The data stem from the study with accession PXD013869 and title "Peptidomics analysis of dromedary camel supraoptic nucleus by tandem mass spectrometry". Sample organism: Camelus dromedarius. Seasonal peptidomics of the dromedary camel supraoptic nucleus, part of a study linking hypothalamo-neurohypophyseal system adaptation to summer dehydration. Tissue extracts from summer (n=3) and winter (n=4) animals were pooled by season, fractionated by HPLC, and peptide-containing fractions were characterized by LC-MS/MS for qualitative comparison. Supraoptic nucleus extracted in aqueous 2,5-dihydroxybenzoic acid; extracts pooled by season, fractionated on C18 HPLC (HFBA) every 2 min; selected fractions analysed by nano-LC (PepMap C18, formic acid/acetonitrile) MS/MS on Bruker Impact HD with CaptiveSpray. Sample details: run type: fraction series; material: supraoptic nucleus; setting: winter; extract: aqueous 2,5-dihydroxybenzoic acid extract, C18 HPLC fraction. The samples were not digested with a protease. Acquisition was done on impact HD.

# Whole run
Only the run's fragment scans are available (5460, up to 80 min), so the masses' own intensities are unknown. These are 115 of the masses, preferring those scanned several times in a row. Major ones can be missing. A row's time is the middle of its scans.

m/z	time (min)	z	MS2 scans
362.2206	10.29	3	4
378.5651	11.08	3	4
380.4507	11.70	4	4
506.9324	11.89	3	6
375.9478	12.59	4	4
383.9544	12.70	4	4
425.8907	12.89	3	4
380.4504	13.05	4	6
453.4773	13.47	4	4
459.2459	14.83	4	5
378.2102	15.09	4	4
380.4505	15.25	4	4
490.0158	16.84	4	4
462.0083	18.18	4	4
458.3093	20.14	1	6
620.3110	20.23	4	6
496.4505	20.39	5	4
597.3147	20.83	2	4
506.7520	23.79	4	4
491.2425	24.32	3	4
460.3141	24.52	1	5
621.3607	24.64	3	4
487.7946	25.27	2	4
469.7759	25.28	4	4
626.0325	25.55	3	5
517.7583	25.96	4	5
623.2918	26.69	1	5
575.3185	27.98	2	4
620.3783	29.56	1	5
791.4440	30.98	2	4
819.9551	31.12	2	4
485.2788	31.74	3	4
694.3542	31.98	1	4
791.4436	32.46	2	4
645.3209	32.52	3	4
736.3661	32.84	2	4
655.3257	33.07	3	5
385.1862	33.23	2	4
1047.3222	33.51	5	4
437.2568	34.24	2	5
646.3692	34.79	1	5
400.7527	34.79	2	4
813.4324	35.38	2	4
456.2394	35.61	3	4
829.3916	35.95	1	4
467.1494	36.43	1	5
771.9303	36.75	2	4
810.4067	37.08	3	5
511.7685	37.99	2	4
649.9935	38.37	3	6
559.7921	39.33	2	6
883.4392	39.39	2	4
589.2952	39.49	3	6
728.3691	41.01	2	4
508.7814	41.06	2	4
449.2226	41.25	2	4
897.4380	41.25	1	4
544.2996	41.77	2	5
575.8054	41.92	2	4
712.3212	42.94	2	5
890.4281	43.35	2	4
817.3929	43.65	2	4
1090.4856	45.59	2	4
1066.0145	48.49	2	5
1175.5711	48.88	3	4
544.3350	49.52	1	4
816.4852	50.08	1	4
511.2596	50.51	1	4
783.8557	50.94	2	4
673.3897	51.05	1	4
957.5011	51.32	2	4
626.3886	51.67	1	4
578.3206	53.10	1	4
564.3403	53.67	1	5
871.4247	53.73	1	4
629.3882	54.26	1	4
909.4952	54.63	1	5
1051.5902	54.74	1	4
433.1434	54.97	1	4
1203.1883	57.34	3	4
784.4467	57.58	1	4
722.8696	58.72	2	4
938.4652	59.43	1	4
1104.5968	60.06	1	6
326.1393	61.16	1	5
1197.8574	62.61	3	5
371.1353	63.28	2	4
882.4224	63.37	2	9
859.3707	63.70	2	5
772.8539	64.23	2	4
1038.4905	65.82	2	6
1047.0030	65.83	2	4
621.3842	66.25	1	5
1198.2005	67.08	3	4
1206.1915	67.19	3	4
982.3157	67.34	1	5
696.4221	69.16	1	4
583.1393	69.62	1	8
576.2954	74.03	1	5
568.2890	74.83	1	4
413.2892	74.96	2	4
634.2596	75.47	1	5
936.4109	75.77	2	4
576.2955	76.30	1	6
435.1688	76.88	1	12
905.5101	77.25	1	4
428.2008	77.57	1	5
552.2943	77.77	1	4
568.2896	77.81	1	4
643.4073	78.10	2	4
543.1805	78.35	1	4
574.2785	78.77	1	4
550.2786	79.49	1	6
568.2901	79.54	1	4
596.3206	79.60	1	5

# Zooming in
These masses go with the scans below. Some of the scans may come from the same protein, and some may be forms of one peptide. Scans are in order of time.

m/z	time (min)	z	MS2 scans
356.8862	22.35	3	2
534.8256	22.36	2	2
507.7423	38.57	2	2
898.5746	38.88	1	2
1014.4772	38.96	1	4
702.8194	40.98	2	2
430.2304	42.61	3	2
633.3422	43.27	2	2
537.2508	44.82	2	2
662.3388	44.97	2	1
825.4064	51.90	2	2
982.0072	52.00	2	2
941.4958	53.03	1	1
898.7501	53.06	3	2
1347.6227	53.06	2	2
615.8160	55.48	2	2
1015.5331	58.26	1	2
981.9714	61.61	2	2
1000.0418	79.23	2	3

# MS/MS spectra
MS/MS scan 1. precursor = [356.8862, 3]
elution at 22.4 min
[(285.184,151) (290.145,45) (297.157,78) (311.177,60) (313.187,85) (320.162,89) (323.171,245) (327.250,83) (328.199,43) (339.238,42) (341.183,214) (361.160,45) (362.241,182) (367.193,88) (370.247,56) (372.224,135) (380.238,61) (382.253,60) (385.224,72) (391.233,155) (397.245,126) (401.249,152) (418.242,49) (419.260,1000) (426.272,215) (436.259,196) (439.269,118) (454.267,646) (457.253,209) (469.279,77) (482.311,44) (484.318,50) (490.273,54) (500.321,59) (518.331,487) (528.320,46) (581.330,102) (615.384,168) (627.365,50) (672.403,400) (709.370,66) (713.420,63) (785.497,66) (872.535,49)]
Peaks accounted for: 362.241 y3 +KSK | 419.260 y4 +G | 518.331 y5 +V | 615.384 y6 +P | 672.403 y7 +G | 785.497 y8 +I | 397.245 b4 | 454.267 b5 +G | 401.249 y4-H2O | 500.321 y5-H2O | 436.259 b5-H2O | 426.272 a5 | 372.224 internal VGKS | 469.279 internal PVGKS
Candidate sequences:
* PVSIGPVGKSK, near certain
Source protein: Breast carcinoma-amplified sequence 1 (Cadr_000020963, A0A5N4CUX0)

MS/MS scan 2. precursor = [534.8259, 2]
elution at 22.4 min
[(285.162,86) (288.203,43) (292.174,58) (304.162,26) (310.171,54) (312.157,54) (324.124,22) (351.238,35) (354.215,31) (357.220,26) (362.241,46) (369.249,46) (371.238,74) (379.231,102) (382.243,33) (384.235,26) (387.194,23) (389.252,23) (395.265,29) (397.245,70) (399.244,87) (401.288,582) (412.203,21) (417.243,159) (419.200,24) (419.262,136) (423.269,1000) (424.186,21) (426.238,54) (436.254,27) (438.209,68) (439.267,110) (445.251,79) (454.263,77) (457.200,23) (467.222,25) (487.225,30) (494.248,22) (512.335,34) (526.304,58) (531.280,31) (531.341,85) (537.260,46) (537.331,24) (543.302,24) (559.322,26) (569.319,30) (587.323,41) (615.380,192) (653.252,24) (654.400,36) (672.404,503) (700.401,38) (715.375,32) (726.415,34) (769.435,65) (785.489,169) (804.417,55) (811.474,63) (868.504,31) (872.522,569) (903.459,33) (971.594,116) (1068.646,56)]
The same neutral mass as scan 1, in a different charge state and at about the same time. Recurring here: scan 1's b4, b5, y3, y4, y6, y7 and y8.
Peaks accounted for: 362.241 y3 +KSK | 419.262 y4 +G | 615.380 y6 +PV | 672.404 y7 +G | 785.489 y8 +I | 872.522 y9 +S | 971.594 y10 +V | 397.245 b4 | 454.263 b5 +G | 654.400 y7-H2O | 379.231 b4-H2O | 436.254 b5-H2O | 369.249 a4 | 1068.646 precursor | 382.243 internal PVGK
Candidate sequences:
* PVSIGPVGKSK, near certain
Source protein: Breast carcinoma-amplified sequence 1 (Cadr_000020963, A0A5N4CUX0)

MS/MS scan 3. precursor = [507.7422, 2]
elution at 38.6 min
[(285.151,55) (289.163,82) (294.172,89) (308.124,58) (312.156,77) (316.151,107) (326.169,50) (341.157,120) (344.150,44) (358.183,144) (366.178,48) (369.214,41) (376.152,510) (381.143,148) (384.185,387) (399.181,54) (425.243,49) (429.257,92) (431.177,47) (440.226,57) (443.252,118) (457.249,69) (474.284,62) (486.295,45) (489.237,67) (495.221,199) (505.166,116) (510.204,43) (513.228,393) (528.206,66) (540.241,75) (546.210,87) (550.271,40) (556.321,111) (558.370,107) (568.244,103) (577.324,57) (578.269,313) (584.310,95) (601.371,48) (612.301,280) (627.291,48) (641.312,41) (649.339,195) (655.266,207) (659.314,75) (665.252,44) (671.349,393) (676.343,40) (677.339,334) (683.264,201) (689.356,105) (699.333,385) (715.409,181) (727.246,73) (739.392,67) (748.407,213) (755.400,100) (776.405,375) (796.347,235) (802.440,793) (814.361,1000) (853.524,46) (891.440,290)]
Peaks accounted for: 384.185 y3 +DHL | 513.228 y4 +E | 612.301 y5 +V | 699.333 y6 +S | 814.361 y7 +D | 316.151 b3 +SID | 366.178 y3-H2O | 495.221 y4-H2O | 796.347 y7-H2O | 431.177 internal DSVE
Candidate sequences:
* SIDSVEDHL, near certain
Source protein: Peroxiredoxin-6 (Cadr_000024370, A0A5N4CNM0)

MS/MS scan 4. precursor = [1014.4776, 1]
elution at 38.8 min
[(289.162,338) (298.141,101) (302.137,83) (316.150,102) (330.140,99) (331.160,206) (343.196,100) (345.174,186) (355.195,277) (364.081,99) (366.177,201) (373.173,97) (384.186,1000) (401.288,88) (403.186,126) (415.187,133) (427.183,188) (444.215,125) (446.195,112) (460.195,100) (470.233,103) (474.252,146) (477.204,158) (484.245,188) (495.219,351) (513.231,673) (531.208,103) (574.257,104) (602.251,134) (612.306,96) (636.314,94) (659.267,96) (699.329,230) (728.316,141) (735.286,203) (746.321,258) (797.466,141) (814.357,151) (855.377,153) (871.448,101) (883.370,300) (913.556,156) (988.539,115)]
Same neutral mass as scan 3, at another charge and at about the same time. Recurring here: that scan's b3, y3, y4, y5, y6 and y7.
Peaks accounted for: 384.186 y3 +DHL | 513.231 y4 +E | 612.306 y5 +V | 699.329 y6 +S | 814.357 y7 +D | 316.150 b3 +SID | 403.186 b4 +S | 746.321 b7 +VED | 883.370 b8 +H | 366.177 y3-H2O | 495.219 y4-H2O | 484.245 b5-H2O | 728.316 b7-H2O | 302.137 internal DSV
Candidate sequences:
* SIDSVEDHL, near certain
Source protein: Peroxiredoxin-6 (Cadr_000024370, A0A5N4CNM0)

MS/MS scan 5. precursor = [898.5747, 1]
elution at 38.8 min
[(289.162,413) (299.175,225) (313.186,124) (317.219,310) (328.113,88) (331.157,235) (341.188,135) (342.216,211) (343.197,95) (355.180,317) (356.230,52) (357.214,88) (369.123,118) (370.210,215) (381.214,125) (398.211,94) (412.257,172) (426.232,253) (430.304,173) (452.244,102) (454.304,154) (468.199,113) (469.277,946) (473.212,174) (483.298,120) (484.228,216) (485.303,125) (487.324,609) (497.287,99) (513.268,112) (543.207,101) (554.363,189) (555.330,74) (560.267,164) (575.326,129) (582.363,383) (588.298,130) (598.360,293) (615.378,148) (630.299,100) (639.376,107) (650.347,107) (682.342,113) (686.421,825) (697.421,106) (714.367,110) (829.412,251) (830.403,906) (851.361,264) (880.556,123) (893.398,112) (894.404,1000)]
Peaks accounted for: 317.219 y3 +GKL | 430.304 y4 +I | 487.324 y5 +G | 615.378 y6 +Q | 686.421 y7 +A | 412.257 b4 | 469.277 b5 +G | 582.363 b6 +I | 639.376 b7 +G | 598.360 y6-NH3 | 554.363 a6 | 880.556 precursor-H2O | 313.186 internal IAQ | 356.230 internal GIGK | 370.210 internal IAQG
Candidate sequences:
* VIAQGIGKL, near certain
Source protein: Large ribosomal subunit protein P2 (Cadr_000006037, A0A5N4E0Y7)

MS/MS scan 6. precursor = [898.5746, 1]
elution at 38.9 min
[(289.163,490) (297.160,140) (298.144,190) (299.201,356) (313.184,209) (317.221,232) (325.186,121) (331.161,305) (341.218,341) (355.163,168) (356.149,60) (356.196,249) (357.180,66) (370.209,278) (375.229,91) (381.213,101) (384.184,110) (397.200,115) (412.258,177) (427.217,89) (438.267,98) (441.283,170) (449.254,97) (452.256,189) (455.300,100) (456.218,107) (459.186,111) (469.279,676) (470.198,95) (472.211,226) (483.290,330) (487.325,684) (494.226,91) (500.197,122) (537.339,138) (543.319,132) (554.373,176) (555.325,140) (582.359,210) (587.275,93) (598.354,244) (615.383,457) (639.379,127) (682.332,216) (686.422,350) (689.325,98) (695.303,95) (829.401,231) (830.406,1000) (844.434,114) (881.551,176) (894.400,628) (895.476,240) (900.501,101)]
The same precursor as scan 5 and at about the same time. Recurring here: scan 5's b4, b5, b6, b7, y3, y5, y6 and y7.
Peaks accounted for: 317.221 y3 +GKL | 487.325 y5 +GI | 615.383 y6 +Q | 686.422 y7 +A | 412.258 b4 | 469.279 b5 +G | 582.359 b6 +I | 639.379 b7 +G | 598.354 y6-NH3 | 452.256 b5-NH3 | 441.283 a5 | 881.551 precursor-NH3 | 356.196 internal QGIG | 370.209 internal IAQG
Candidate sequences:
* VIAQGIGKL, near certain
Source protein: Large ribosomal subunit protein P2 (Cadr_000006037, A0A5N4E0Y7)

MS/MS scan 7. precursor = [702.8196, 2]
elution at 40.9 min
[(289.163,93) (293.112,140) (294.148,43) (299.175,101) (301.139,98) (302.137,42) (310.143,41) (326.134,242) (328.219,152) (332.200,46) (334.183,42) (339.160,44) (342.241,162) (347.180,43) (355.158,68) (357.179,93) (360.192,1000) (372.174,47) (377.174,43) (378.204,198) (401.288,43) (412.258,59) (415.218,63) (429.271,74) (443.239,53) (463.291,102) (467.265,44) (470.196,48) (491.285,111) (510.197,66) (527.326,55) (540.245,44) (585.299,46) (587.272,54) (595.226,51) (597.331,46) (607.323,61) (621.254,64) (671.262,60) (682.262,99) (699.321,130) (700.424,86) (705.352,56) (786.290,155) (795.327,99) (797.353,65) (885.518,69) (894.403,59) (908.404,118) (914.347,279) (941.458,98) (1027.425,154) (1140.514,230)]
Peaks accounted for: 671.262 y6 | 786.290 y7 +D | 914.347 y8 +Q | 1027.425 y9 +L | 1140.514 y10 +L | 378.204 b3 +YTL | 491.285 b4 +L | 360.192 b3-H2O | 463.291 a4 | 357.179 internal LQD | 510.197 internal QDHE
Candidate sequences:
* YTLLQDHEGDVD, very likely
Source protein: Microtubule-associated protein (Cadr_000019613, A0A5N4D0Z7)

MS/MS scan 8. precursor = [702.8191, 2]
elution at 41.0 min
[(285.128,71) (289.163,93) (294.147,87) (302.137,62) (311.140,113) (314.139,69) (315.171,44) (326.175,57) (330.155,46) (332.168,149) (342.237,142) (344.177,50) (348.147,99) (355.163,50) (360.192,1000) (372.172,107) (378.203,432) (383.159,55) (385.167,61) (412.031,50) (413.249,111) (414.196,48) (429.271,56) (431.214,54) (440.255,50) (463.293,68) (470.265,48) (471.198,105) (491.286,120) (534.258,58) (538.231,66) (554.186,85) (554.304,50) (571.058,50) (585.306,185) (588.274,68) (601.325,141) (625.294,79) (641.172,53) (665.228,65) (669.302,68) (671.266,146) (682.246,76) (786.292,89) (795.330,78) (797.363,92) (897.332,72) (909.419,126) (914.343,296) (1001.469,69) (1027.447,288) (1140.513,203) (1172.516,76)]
The same precursor as scan 7 and at about the same time. The peaks in common include that scan's b3, b4, y6, y7, y8, y9 and y10.
Peaks accounted for: 348.147 y3 +DVD | 671.266 y6 +HEG | 786.292 y7 +D | 914.343 y8 +Q | 1027.447 y9 +L | 1140.513 y10 +L | 378.203 b3 +YTL | 491.286 b4 +L | 1172.516 b10 | 897.332 y8-NH3 | 360.192 b3-H2O | 601.325 b5-H2O | 463.293 a4 | 470.265 internal LLQD
Candidate sequences:
* YTLLQDHEGDVD, near certain
Source protein: Microtubule-associated protein (Cadr_000019613, A0A5N4D0Z7)

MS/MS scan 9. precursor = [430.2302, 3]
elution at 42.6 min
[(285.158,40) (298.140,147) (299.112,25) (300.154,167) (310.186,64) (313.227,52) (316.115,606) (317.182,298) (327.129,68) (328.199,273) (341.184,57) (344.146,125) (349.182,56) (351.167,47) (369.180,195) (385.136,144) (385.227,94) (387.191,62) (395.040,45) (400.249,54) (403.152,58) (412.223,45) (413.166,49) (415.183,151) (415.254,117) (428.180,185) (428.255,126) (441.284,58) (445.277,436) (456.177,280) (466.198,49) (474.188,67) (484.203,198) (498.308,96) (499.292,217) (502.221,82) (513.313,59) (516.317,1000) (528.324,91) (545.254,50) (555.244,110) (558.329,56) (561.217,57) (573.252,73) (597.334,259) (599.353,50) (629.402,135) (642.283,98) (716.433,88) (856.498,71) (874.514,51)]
Peaks accounted for: 317.182 y3 +QGL | 445.277 y4 +K | 516.317 y5 +A | 629.402 y6 +L | 716.433 y7 +S | 874.514 y9 +SA | 316.115 b3 +ADE | 415.183 b4 +V | 502.221 b5 +S | 573.252 b6 +A | 300.154 y3-NH3 | 428.255 y4-NH3 | 499.292 y5-NH3 | 385.227 y8-H2O++ | 856.498 y9-H2O | 484.203 b5-H2O | 555.244 b6-H2O | 642.283 b7-H2O | 387.191 a4 | 313.227 internal LAK | 328.199 internal AKQ | 344.146 internal DEV | 441.284 internal LAKQ
Candidate sequences:
* ADEVSASLAKQGL, near certain
Source protein: Microtubule-associated protein (Cadr_000019613, A0A5N4D0Z7)

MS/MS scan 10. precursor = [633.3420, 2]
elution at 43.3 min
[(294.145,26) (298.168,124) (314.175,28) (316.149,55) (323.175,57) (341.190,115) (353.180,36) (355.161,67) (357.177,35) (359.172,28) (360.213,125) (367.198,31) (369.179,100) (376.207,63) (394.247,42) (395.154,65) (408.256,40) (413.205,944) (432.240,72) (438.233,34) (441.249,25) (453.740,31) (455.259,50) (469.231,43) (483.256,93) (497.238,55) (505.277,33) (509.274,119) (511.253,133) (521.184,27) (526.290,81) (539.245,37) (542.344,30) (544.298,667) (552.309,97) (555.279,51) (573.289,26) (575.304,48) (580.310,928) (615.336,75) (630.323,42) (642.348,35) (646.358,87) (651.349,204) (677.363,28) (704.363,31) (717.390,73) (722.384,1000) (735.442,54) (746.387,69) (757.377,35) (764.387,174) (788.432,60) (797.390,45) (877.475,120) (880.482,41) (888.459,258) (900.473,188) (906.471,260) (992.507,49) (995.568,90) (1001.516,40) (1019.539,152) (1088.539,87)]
Peaks accounted for: 360.213 y3 +IDL | 544.298 y5 +PS | 615.336 y6 +A | 580.310 b6 | 651.349 b7 +A | 722.384 b8 +A | 906.471 b10 +PS | 453.740 b10++ | 526.290 y5-H2O | 353.180 b8-NH3++ | 888.459 b10-H2O | 316.149 internal SID | 355.161 internal PDAA | 394.247 internal APKP | 413.205 internal PSID | 438.233 internal PKPD | 509.274 internal PKPDA | 539.245 internal PDAAPS
Candidate sequences:
* AAPKPDAAPSIDL, very likely
Source protein: Clathrin coat assembly protein AP180 (Cadr_000009975, A0A5N4DX53)

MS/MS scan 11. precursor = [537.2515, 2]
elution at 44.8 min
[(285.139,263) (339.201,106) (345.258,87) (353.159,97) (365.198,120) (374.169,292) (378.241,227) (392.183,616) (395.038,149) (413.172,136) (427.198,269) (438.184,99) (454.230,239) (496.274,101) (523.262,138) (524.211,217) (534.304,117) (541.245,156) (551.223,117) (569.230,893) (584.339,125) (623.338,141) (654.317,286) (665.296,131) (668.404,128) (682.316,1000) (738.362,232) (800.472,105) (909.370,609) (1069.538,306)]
Peaks accounted for: no assignments
Candidate sequences: no confident match

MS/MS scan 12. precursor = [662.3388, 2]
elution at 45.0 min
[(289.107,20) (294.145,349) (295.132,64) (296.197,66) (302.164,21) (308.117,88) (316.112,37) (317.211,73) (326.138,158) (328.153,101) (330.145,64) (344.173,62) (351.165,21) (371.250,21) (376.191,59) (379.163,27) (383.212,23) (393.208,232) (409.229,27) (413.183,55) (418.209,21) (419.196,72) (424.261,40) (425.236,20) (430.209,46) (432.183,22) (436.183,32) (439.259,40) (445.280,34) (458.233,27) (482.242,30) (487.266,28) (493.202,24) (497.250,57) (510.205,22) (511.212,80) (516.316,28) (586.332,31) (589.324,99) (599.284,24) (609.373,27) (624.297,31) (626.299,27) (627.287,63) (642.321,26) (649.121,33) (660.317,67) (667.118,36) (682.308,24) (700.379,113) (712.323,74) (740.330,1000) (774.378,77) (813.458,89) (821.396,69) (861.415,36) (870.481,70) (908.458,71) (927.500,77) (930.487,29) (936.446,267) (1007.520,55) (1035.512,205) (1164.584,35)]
Peaks accounted for: 326.138 y3 +GSY | 511.212 y6 +GGA | 624.297 y7 +I | 487.266 b5 | 586.332 b6 +V | 700.379 b7 +N | 813.458 b8 +I | 870.481 b9 +G | 927.500 b10 +G | 379.163 y4-H2O | 436.183 y5-H2O | 493.202 y6-H2O
Candidate sequences:
* FGPKGVNIGGAGSY, near certain
Source protein: Cysteine-rich protein 2 (Cadr_000006560, A0A5N4E0V9)

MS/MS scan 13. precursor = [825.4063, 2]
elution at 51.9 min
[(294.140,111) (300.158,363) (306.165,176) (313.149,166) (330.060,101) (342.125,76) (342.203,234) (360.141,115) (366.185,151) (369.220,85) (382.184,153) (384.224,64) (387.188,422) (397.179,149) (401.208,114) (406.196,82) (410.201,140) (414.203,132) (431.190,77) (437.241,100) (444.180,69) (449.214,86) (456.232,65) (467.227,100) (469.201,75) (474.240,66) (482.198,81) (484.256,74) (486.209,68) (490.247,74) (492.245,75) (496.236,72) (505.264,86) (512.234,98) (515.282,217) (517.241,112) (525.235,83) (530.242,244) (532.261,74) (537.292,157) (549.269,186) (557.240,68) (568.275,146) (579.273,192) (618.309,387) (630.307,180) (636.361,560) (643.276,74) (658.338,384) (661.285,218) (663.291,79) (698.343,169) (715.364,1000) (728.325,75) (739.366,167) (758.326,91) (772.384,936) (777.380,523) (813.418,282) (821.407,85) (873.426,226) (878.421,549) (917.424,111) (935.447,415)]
Peaks accounted for: 306.165 y3 +SSL | 618.309 y6 +PNT | 715.364 y7 +P | 772.384 y8 +G | 873.426 y9 +T | 300.158 b3 +DAL | 387.188 b4 +S | 515.282 b5 +K | 630.307 b6 +D | 777.380 b7 +F | 878.421 b8 +T | 935.447 b9 +G | 698.343 y7-NH3 | 917.424 b9-H2O | 313.149 internal PNT | 410.201 internal PPNT | 492.245 internal KDFT
Candidate sequences:
* DALSKDFTGPPNTSSL, near certain
Source protein: Calpastatin (Cadr_000004424, A0A5N4EBZ4)

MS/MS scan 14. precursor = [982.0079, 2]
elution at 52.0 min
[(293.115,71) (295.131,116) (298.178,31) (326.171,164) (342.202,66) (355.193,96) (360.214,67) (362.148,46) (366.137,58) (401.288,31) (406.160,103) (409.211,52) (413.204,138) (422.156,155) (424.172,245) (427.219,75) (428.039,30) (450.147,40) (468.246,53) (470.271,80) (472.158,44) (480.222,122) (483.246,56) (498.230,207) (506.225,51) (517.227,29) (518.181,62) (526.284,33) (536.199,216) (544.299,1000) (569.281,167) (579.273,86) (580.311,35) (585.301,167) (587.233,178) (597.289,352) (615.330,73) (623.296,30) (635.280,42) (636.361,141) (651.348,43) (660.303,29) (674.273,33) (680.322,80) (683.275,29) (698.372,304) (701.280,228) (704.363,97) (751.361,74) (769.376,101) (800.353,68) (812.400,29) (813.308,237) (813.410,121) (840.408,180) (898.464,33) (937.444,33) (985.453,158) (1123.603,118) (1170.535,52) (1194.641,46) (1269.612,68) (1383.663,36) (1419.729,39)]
Peaks accounted for: 360.214 y3 +IDL | 544.299 y5 +PS | 1123.603 y11 | 1194.641 y12 +A | 597.289 b6 | 769.376 b8 +TA | 840.408 b9 +A | 342.202 y3-H2O | 526.284 y5-H2O | 579.273 b6-H2O | 680.322 b7-H2O | 751.361 b8-H2O | 298.178 internal PSI | 326.171 internal PEV | 413.204 internal PSID | 427.219 internal PEVT | 580.311 internal PKPDAA
Candidate sequences:
* EAAPEVTAAPKPDAAPSIDL, very likely
Source protein: Clathrin coat assembly protein AP180 (Cadr_000009975, A0A5N4DX53)

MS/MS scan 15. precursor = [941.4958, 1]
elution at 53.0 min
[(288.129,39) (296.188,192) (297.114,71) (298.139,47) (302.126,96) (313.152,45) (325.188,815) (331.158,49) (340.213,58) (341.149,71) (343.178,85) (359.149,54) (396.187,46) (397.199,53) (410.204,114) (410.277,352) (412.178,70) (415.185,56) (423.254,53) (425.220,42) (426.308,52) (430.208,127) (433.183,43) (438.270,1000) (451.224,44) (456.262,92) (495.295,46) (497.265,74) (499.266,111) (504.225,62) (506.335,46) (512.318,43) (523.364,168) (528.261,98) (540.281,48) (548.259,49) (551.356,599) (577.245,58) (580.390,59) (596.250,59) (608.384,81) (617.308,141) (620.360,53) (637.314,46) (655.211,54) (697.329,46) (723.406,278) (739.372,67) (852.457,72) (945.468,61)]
Peaks accounted for: 504.225 y5 | 617.308 y6 +L | 325.188 b4 | 438.270 b5 +L | 551.356 b6 +L | 608.384 b7 +G | 723.406 b8 +D | 852.457 b9 +E | 410.277 a5 | 523.364 a6 | 415.185 internal LGDE
Candidate sequences:
* PGGLLLGDEA, near certain
Source protein: Peroxiredoxin-6 (Cadr_000024370, A0A5N4CNM0)

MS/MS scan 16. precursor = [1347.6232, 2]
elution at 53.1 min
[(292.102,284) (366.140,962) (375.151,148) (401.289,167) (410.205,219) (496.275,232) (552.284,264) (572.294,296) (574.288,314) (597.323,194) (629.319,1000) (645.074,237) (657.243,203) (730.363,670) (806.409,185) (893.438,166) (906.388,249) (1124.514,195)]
Peaks accounted for: 572.294 y5 | 730.363 y7 +TG | 893.438 y8 +Y | 629.319 b6
Candidate sequences:
* IDTLGEPERTEEDNTTYTGPEVLD, toss-up
Source protein: Calpastatin (Cadr_000004424, A0A5N4EBZ4), if the peptide is right

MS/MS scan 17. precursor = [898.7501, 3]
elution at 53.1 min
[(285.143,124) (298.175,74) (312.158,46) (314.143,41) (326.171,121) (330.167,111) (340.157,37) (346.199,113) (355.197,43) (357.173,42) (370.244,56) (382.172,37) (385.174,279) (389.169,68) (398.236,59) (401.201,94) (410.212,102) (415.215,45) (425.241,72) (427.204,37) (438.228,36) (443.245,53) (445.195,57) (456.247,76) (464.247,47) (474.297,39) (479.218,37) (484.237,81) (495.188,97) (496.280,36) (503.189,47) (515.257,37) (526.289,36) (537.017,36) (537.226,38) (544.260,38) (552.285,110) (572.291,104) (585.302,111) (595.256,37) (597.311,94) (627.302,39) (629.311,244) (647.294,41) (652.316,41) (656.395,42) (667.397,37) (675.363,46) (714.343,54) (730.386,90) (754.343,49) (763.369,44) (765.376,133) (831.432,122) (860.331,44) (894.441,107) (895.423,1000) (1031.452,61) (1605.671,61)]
Peaks accounted for: 346.199 y3 +VLD | 572.291 y5 +PE | 330.167 b3 +IDT | 443.245 b4 +L | 629.311 b6 +GE | 312.158 b3-H2O | 425.241 b4-H2O
Candidate sequences:
* IDTLGEPERTEEDNTTYTGPEVLD, toss-up
Source protein: Calpastatin (Cadr_000004424, A0A5N4EBZ4), if the peptide is right

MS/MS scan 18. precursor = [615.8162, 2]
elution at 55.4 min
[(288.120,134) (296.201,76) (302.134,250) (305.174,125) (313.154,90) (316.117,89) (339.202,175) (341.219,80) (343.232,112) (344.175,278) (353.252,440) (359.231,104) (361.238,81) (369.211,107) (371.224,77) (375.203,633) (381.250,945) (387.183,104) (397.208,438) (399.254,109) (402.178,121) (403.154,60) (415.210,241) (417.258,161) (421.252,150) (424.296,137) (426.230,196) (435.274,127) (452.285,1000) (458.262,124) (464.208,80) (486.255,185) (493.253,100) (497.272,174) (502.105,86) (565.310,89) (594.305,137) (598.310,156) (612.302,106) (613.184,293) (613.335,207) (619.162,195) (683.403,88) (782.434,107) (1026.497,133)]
Peaks accounted for: 313.154 b3 +SPQ | 426.230 b4 +L | 497.272 b5 +A | 598.310 b6 +T | 782.434 b8 +LA | 1026.497 b10 +DE
Candidate sequences:
* SPQLATLADEVS, very likely
Source protein: Microtubule-associated protein (Cadr_000019613, A0A5N4D0Z7)

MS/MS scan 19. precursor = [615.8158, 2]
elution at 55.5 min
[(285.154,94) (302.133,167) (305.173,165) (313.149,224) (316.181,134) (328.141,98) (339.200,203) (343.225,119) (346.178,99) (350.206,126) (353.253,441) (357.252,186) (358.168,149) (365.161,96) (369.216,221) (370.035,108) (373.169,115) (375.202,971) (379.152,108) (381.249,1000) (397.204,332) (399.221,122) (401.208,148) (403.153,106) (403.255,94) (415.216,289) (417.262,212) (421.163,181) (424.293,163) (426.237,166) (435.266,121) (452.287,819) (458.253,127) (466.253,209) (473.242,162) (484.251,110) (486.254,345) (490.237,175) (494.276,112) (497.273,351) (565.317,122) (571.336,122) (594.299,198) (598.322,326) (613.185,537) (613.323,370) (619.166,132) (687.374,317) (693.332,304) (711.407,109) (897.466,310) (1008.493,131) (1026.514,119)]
The same precursor as scan 18 and at about the same time. The peaks in common include that scan's b3, b4, b5, b6 and b10.
Peaks accounted for: 313.149 b3 +SPQ | 426.237 b4 +L | 497.273 b5 +A | 598.322 b6 +T | 711.407 b7 +L | 897.466 b9 +AD | 1026.514 b10 +E | 285.154 a3
Candidate sequences:
* SPQLATLADEVS, very likely
Source protein: Microtubule-associated protein (Cadr_000019613, A0A5N4D0Z7)

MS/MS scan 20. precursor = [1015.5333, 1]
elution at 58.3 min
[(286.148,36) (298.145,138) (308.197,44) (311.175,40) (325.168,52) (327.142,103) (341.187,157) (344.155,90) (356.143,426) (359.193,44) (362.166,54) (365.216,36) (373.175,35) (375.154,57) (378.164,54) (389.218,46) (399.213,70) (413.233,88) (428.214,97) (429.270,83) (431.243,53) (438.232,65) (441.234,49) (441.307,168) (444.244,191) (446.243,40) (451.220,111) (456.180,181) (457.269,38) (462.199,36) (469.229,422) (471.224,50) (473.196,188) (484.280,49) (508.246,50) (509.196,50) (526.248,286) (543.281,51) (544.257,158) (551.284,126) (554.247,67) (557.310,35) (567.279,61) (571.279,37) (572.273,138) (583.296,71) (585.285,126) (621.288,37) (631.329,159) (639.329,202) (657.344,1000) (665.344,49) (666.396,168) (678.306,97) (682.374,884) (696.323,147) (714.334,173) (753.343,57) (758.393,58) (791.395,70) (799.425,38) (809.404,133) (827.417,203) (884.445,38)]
Peaks accounted for: 431.243 y4 | 657.344 y6 +PE | 758.393 y7 +T | 359.193 b4 | 585.285 b6 +PE | 714.334 b7 +E | 827.417 b8 +L | 884.445 b9 +G | 639.329 y6-H2O | 438.232 b5-H2O | 567.279 b6-H2O | 696.323 b7-H2O | 809.404 b8-H2O | 799.425 a8 | 356.143 internal PEE | 469.229 internal PEEL | 526.248 internal PEELG
Candidate sequences:
* GISTPEELGL, near certain
Source protein: Cytochrome c oxidase subunit 5A, mitochondrial (Cadr_000026260, A0A5N4CDW6)

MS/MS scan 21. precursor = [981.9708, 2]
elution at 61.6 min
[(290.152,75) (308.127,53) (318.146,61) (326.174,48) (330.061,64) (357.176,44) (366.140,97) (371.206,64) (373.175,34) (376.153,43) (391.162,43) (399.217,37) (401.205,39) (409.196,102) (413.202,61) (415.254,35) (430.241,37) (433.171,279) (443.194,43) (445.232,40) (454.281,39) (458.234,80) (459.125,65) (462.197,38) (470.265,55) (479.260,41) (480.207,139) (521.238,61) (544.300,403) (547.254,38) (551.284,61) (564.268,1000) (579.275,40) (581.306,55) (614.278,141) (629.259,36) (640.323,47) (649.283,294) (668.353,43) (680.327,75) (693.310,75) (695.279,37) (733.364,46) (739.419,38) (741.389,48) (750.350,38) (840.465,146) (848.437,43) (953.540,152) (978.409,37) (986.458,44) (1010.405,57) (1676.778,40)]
Peaks accounted for: 564.268 y5 | 693.310 y6 +E | 1010.405 y9 +SDD | 371.206 b3 +[+42.0106]-ATR | 458.234 b4 +S | 741.389 b7 +PSV | 840.465 b8 +V | 953.540 b9 +I | 430.241 a4 | 318.146 internal PGY | 433.171 internal PGYD
Candidate sequences:
* [+42.0106]-ATRSPSVVISDDEPGYDL, very likely
Source protein: Hypoxanthine phosphoribosyltransferase (Cadr_000002689, A0A5N4C1B7)

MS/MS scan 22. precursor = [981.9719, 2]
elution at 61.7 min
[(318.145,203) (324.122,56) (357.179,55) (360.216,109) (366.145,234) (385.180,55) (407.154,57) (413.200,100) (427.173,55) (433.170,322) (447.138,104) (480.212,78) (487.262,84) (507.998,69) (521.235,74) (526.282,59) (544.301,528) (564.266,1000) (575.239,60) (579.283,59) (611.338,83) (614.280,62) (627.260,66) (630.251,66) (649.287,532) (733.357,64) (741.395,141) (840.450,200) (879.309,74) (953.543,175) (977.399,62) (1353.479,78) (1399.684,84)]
The same precursor as scan 21 and at about the same time. The peaks in common include scan 21's b7, b8, b9 and y5.
Peaks accounted for: 564.266 y5 | 741.395 b7 | 840.450 b8 +V | 953.543 b9 +I | 1399.684 b13 | 318.145 internal PGY | 433.170 internal PGYD | 447.138 internal SDDE
Candidate sequences:
* [+42.0106]-ATRSPSVVISDDEPGYDL, toss-up
Source protein: Hypoxanthine phosphoribosyltransferase (Cadr_000002689, A0A5N4C1B7), if the peptide is right

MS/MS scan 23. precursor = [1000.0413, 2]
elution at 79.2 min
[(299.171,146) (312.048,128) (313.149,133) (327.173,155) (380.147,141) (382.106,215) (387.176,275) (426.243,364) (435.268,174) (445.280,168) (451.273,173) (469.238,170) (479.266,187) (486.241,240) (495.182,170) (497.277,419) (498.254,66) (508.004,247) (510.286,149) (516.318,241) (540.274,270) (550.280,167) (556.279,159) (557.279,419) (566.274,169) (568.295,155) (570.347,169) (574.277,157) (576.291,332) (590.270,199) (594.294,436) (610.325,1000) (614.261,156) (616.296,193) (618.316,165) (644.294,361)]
Relative to scan 19, the neutral mass is about 768.45 Da heavier. Shared peaks include that scan's b3, b4 and b5.
Peaks accounted for: 445.280 y4 | 516.318 y5 +A | 313.149 b3 +SPQ | 426.243 b4 +L | 497.277 b5 +A | 299.171 y3-H2O | 479.266 b5-H2O
Candidate sequences:
* SPQLATLADEVSASLAKQGL, very likely
Source protein: Microtubule-associated protein (Cadr_000019613, A0A5N4D0Z7)

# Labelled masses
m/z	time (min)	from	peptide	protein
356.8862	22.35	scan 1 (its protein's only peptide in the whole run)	PVSIGPVGKSK	Breast carcinoma-amplified sequence 1 (A0A5N4CUX0) (rests on one peptide)
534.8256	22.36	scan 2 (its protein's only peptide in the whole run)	PVSIGPVGKSK	Breast carcinoma-amplified sequence 1 (A0A5N4CUX0) (rests on one peptide)
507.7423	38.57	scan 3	SIDSVEDHL	Peroxiredoxin-6 (A0A5N4CNM0)
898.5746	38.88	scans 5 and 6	VIAQGIGKL	Large ribosomal subunit protein P2 (A0A5N4E0Y7)
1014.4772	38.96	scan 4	SIDSVEDHL	Peroxiredoxin-6 (A0A5N4CNM0)
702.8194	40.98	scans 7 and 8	YTLLQDHEGDVD	Microtubule-associated protein (A0A5N4D0Z7)
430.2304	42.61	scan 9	ADEVSASLAKQGL	Microtubule-associated protein (A0A5N4D0Z7)
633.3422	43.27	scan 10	AAPKPDAAPSIDL	Clathrin coat assembly protein AP180 (A0A5N4DX53)
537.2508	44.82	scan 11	no label	-
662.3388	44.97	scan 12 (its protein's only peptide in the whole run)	FGPKGVNIGGAGSY	Cysteine-rich protein 2 (A0A5N4E0V9) (rests on one peptide)
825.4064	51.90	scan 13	DALSKDFTGPPNTSSL	Calpastatin (A0A5N4EBZ4)
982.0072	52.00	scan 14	EAAPEVTAAPKPDAAPSIDL	Clathrin coat assembly protein AP180 (A0A5N4DX53)
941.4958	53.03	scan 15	PGGLLLGDEA	Peroxiredoxin-6 (A0A5N4CNM0)
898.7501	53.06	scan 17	IDTLGEPERTEEDNTTYTGPEVLD (uncertain)	Calpastatin (A0A5N4EBZ4), if the peptide is right
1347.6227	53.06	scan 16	IDTLGEPERTEEDNTTYTGPEVLD (uncertain)	Calpastatin (A0A5N4EBZ4), if the peptide is right
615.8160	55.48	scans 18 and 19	SPQLATLADEVS	Microtubule-associated protein (A0A5N4D0Z7)
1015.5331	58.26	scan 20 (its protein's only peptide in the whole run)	GISTPEELGL	Cytochrome c oxidase subunit 5A, mitochondrial (A0A5N4CDW6) (rests on one peptide)
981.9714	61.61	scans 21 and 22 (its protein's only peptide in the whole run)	[+42.0106]-ATRSPSVVISDDEPGYDL	Hypoxanthine phosphoribosyltransferase (A0A5N4C1B7) (rests on one peptide)
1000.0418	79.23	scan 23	SPQLATLADEVSASLAKQGL	Microtubule-associated protein (A0A5N4D0Z7)

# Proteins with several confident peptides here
- Scans 3, 4 and 15: 2 peptides of Peroxiredoxin-6 (Cadr_000024370, A0A5N4CNM0). These scans cover residues 2-11 and 72-80 of its 224 residues.
- Scans 7, 8, 9, 18, 19 and 23: 4 peptides of Microtubule-associated protein (Cadr_000019613, A0A5N4D0Z7). These scans cover residues 19-30 and 858-877 of its 877 residues.
- Scans 10 and 14: 2 peptides of Clathrin coat assembly protein AP180 (Cadr_000009975, A0A5N4DX53). These scans cover residues 356-375 of its 537 residues.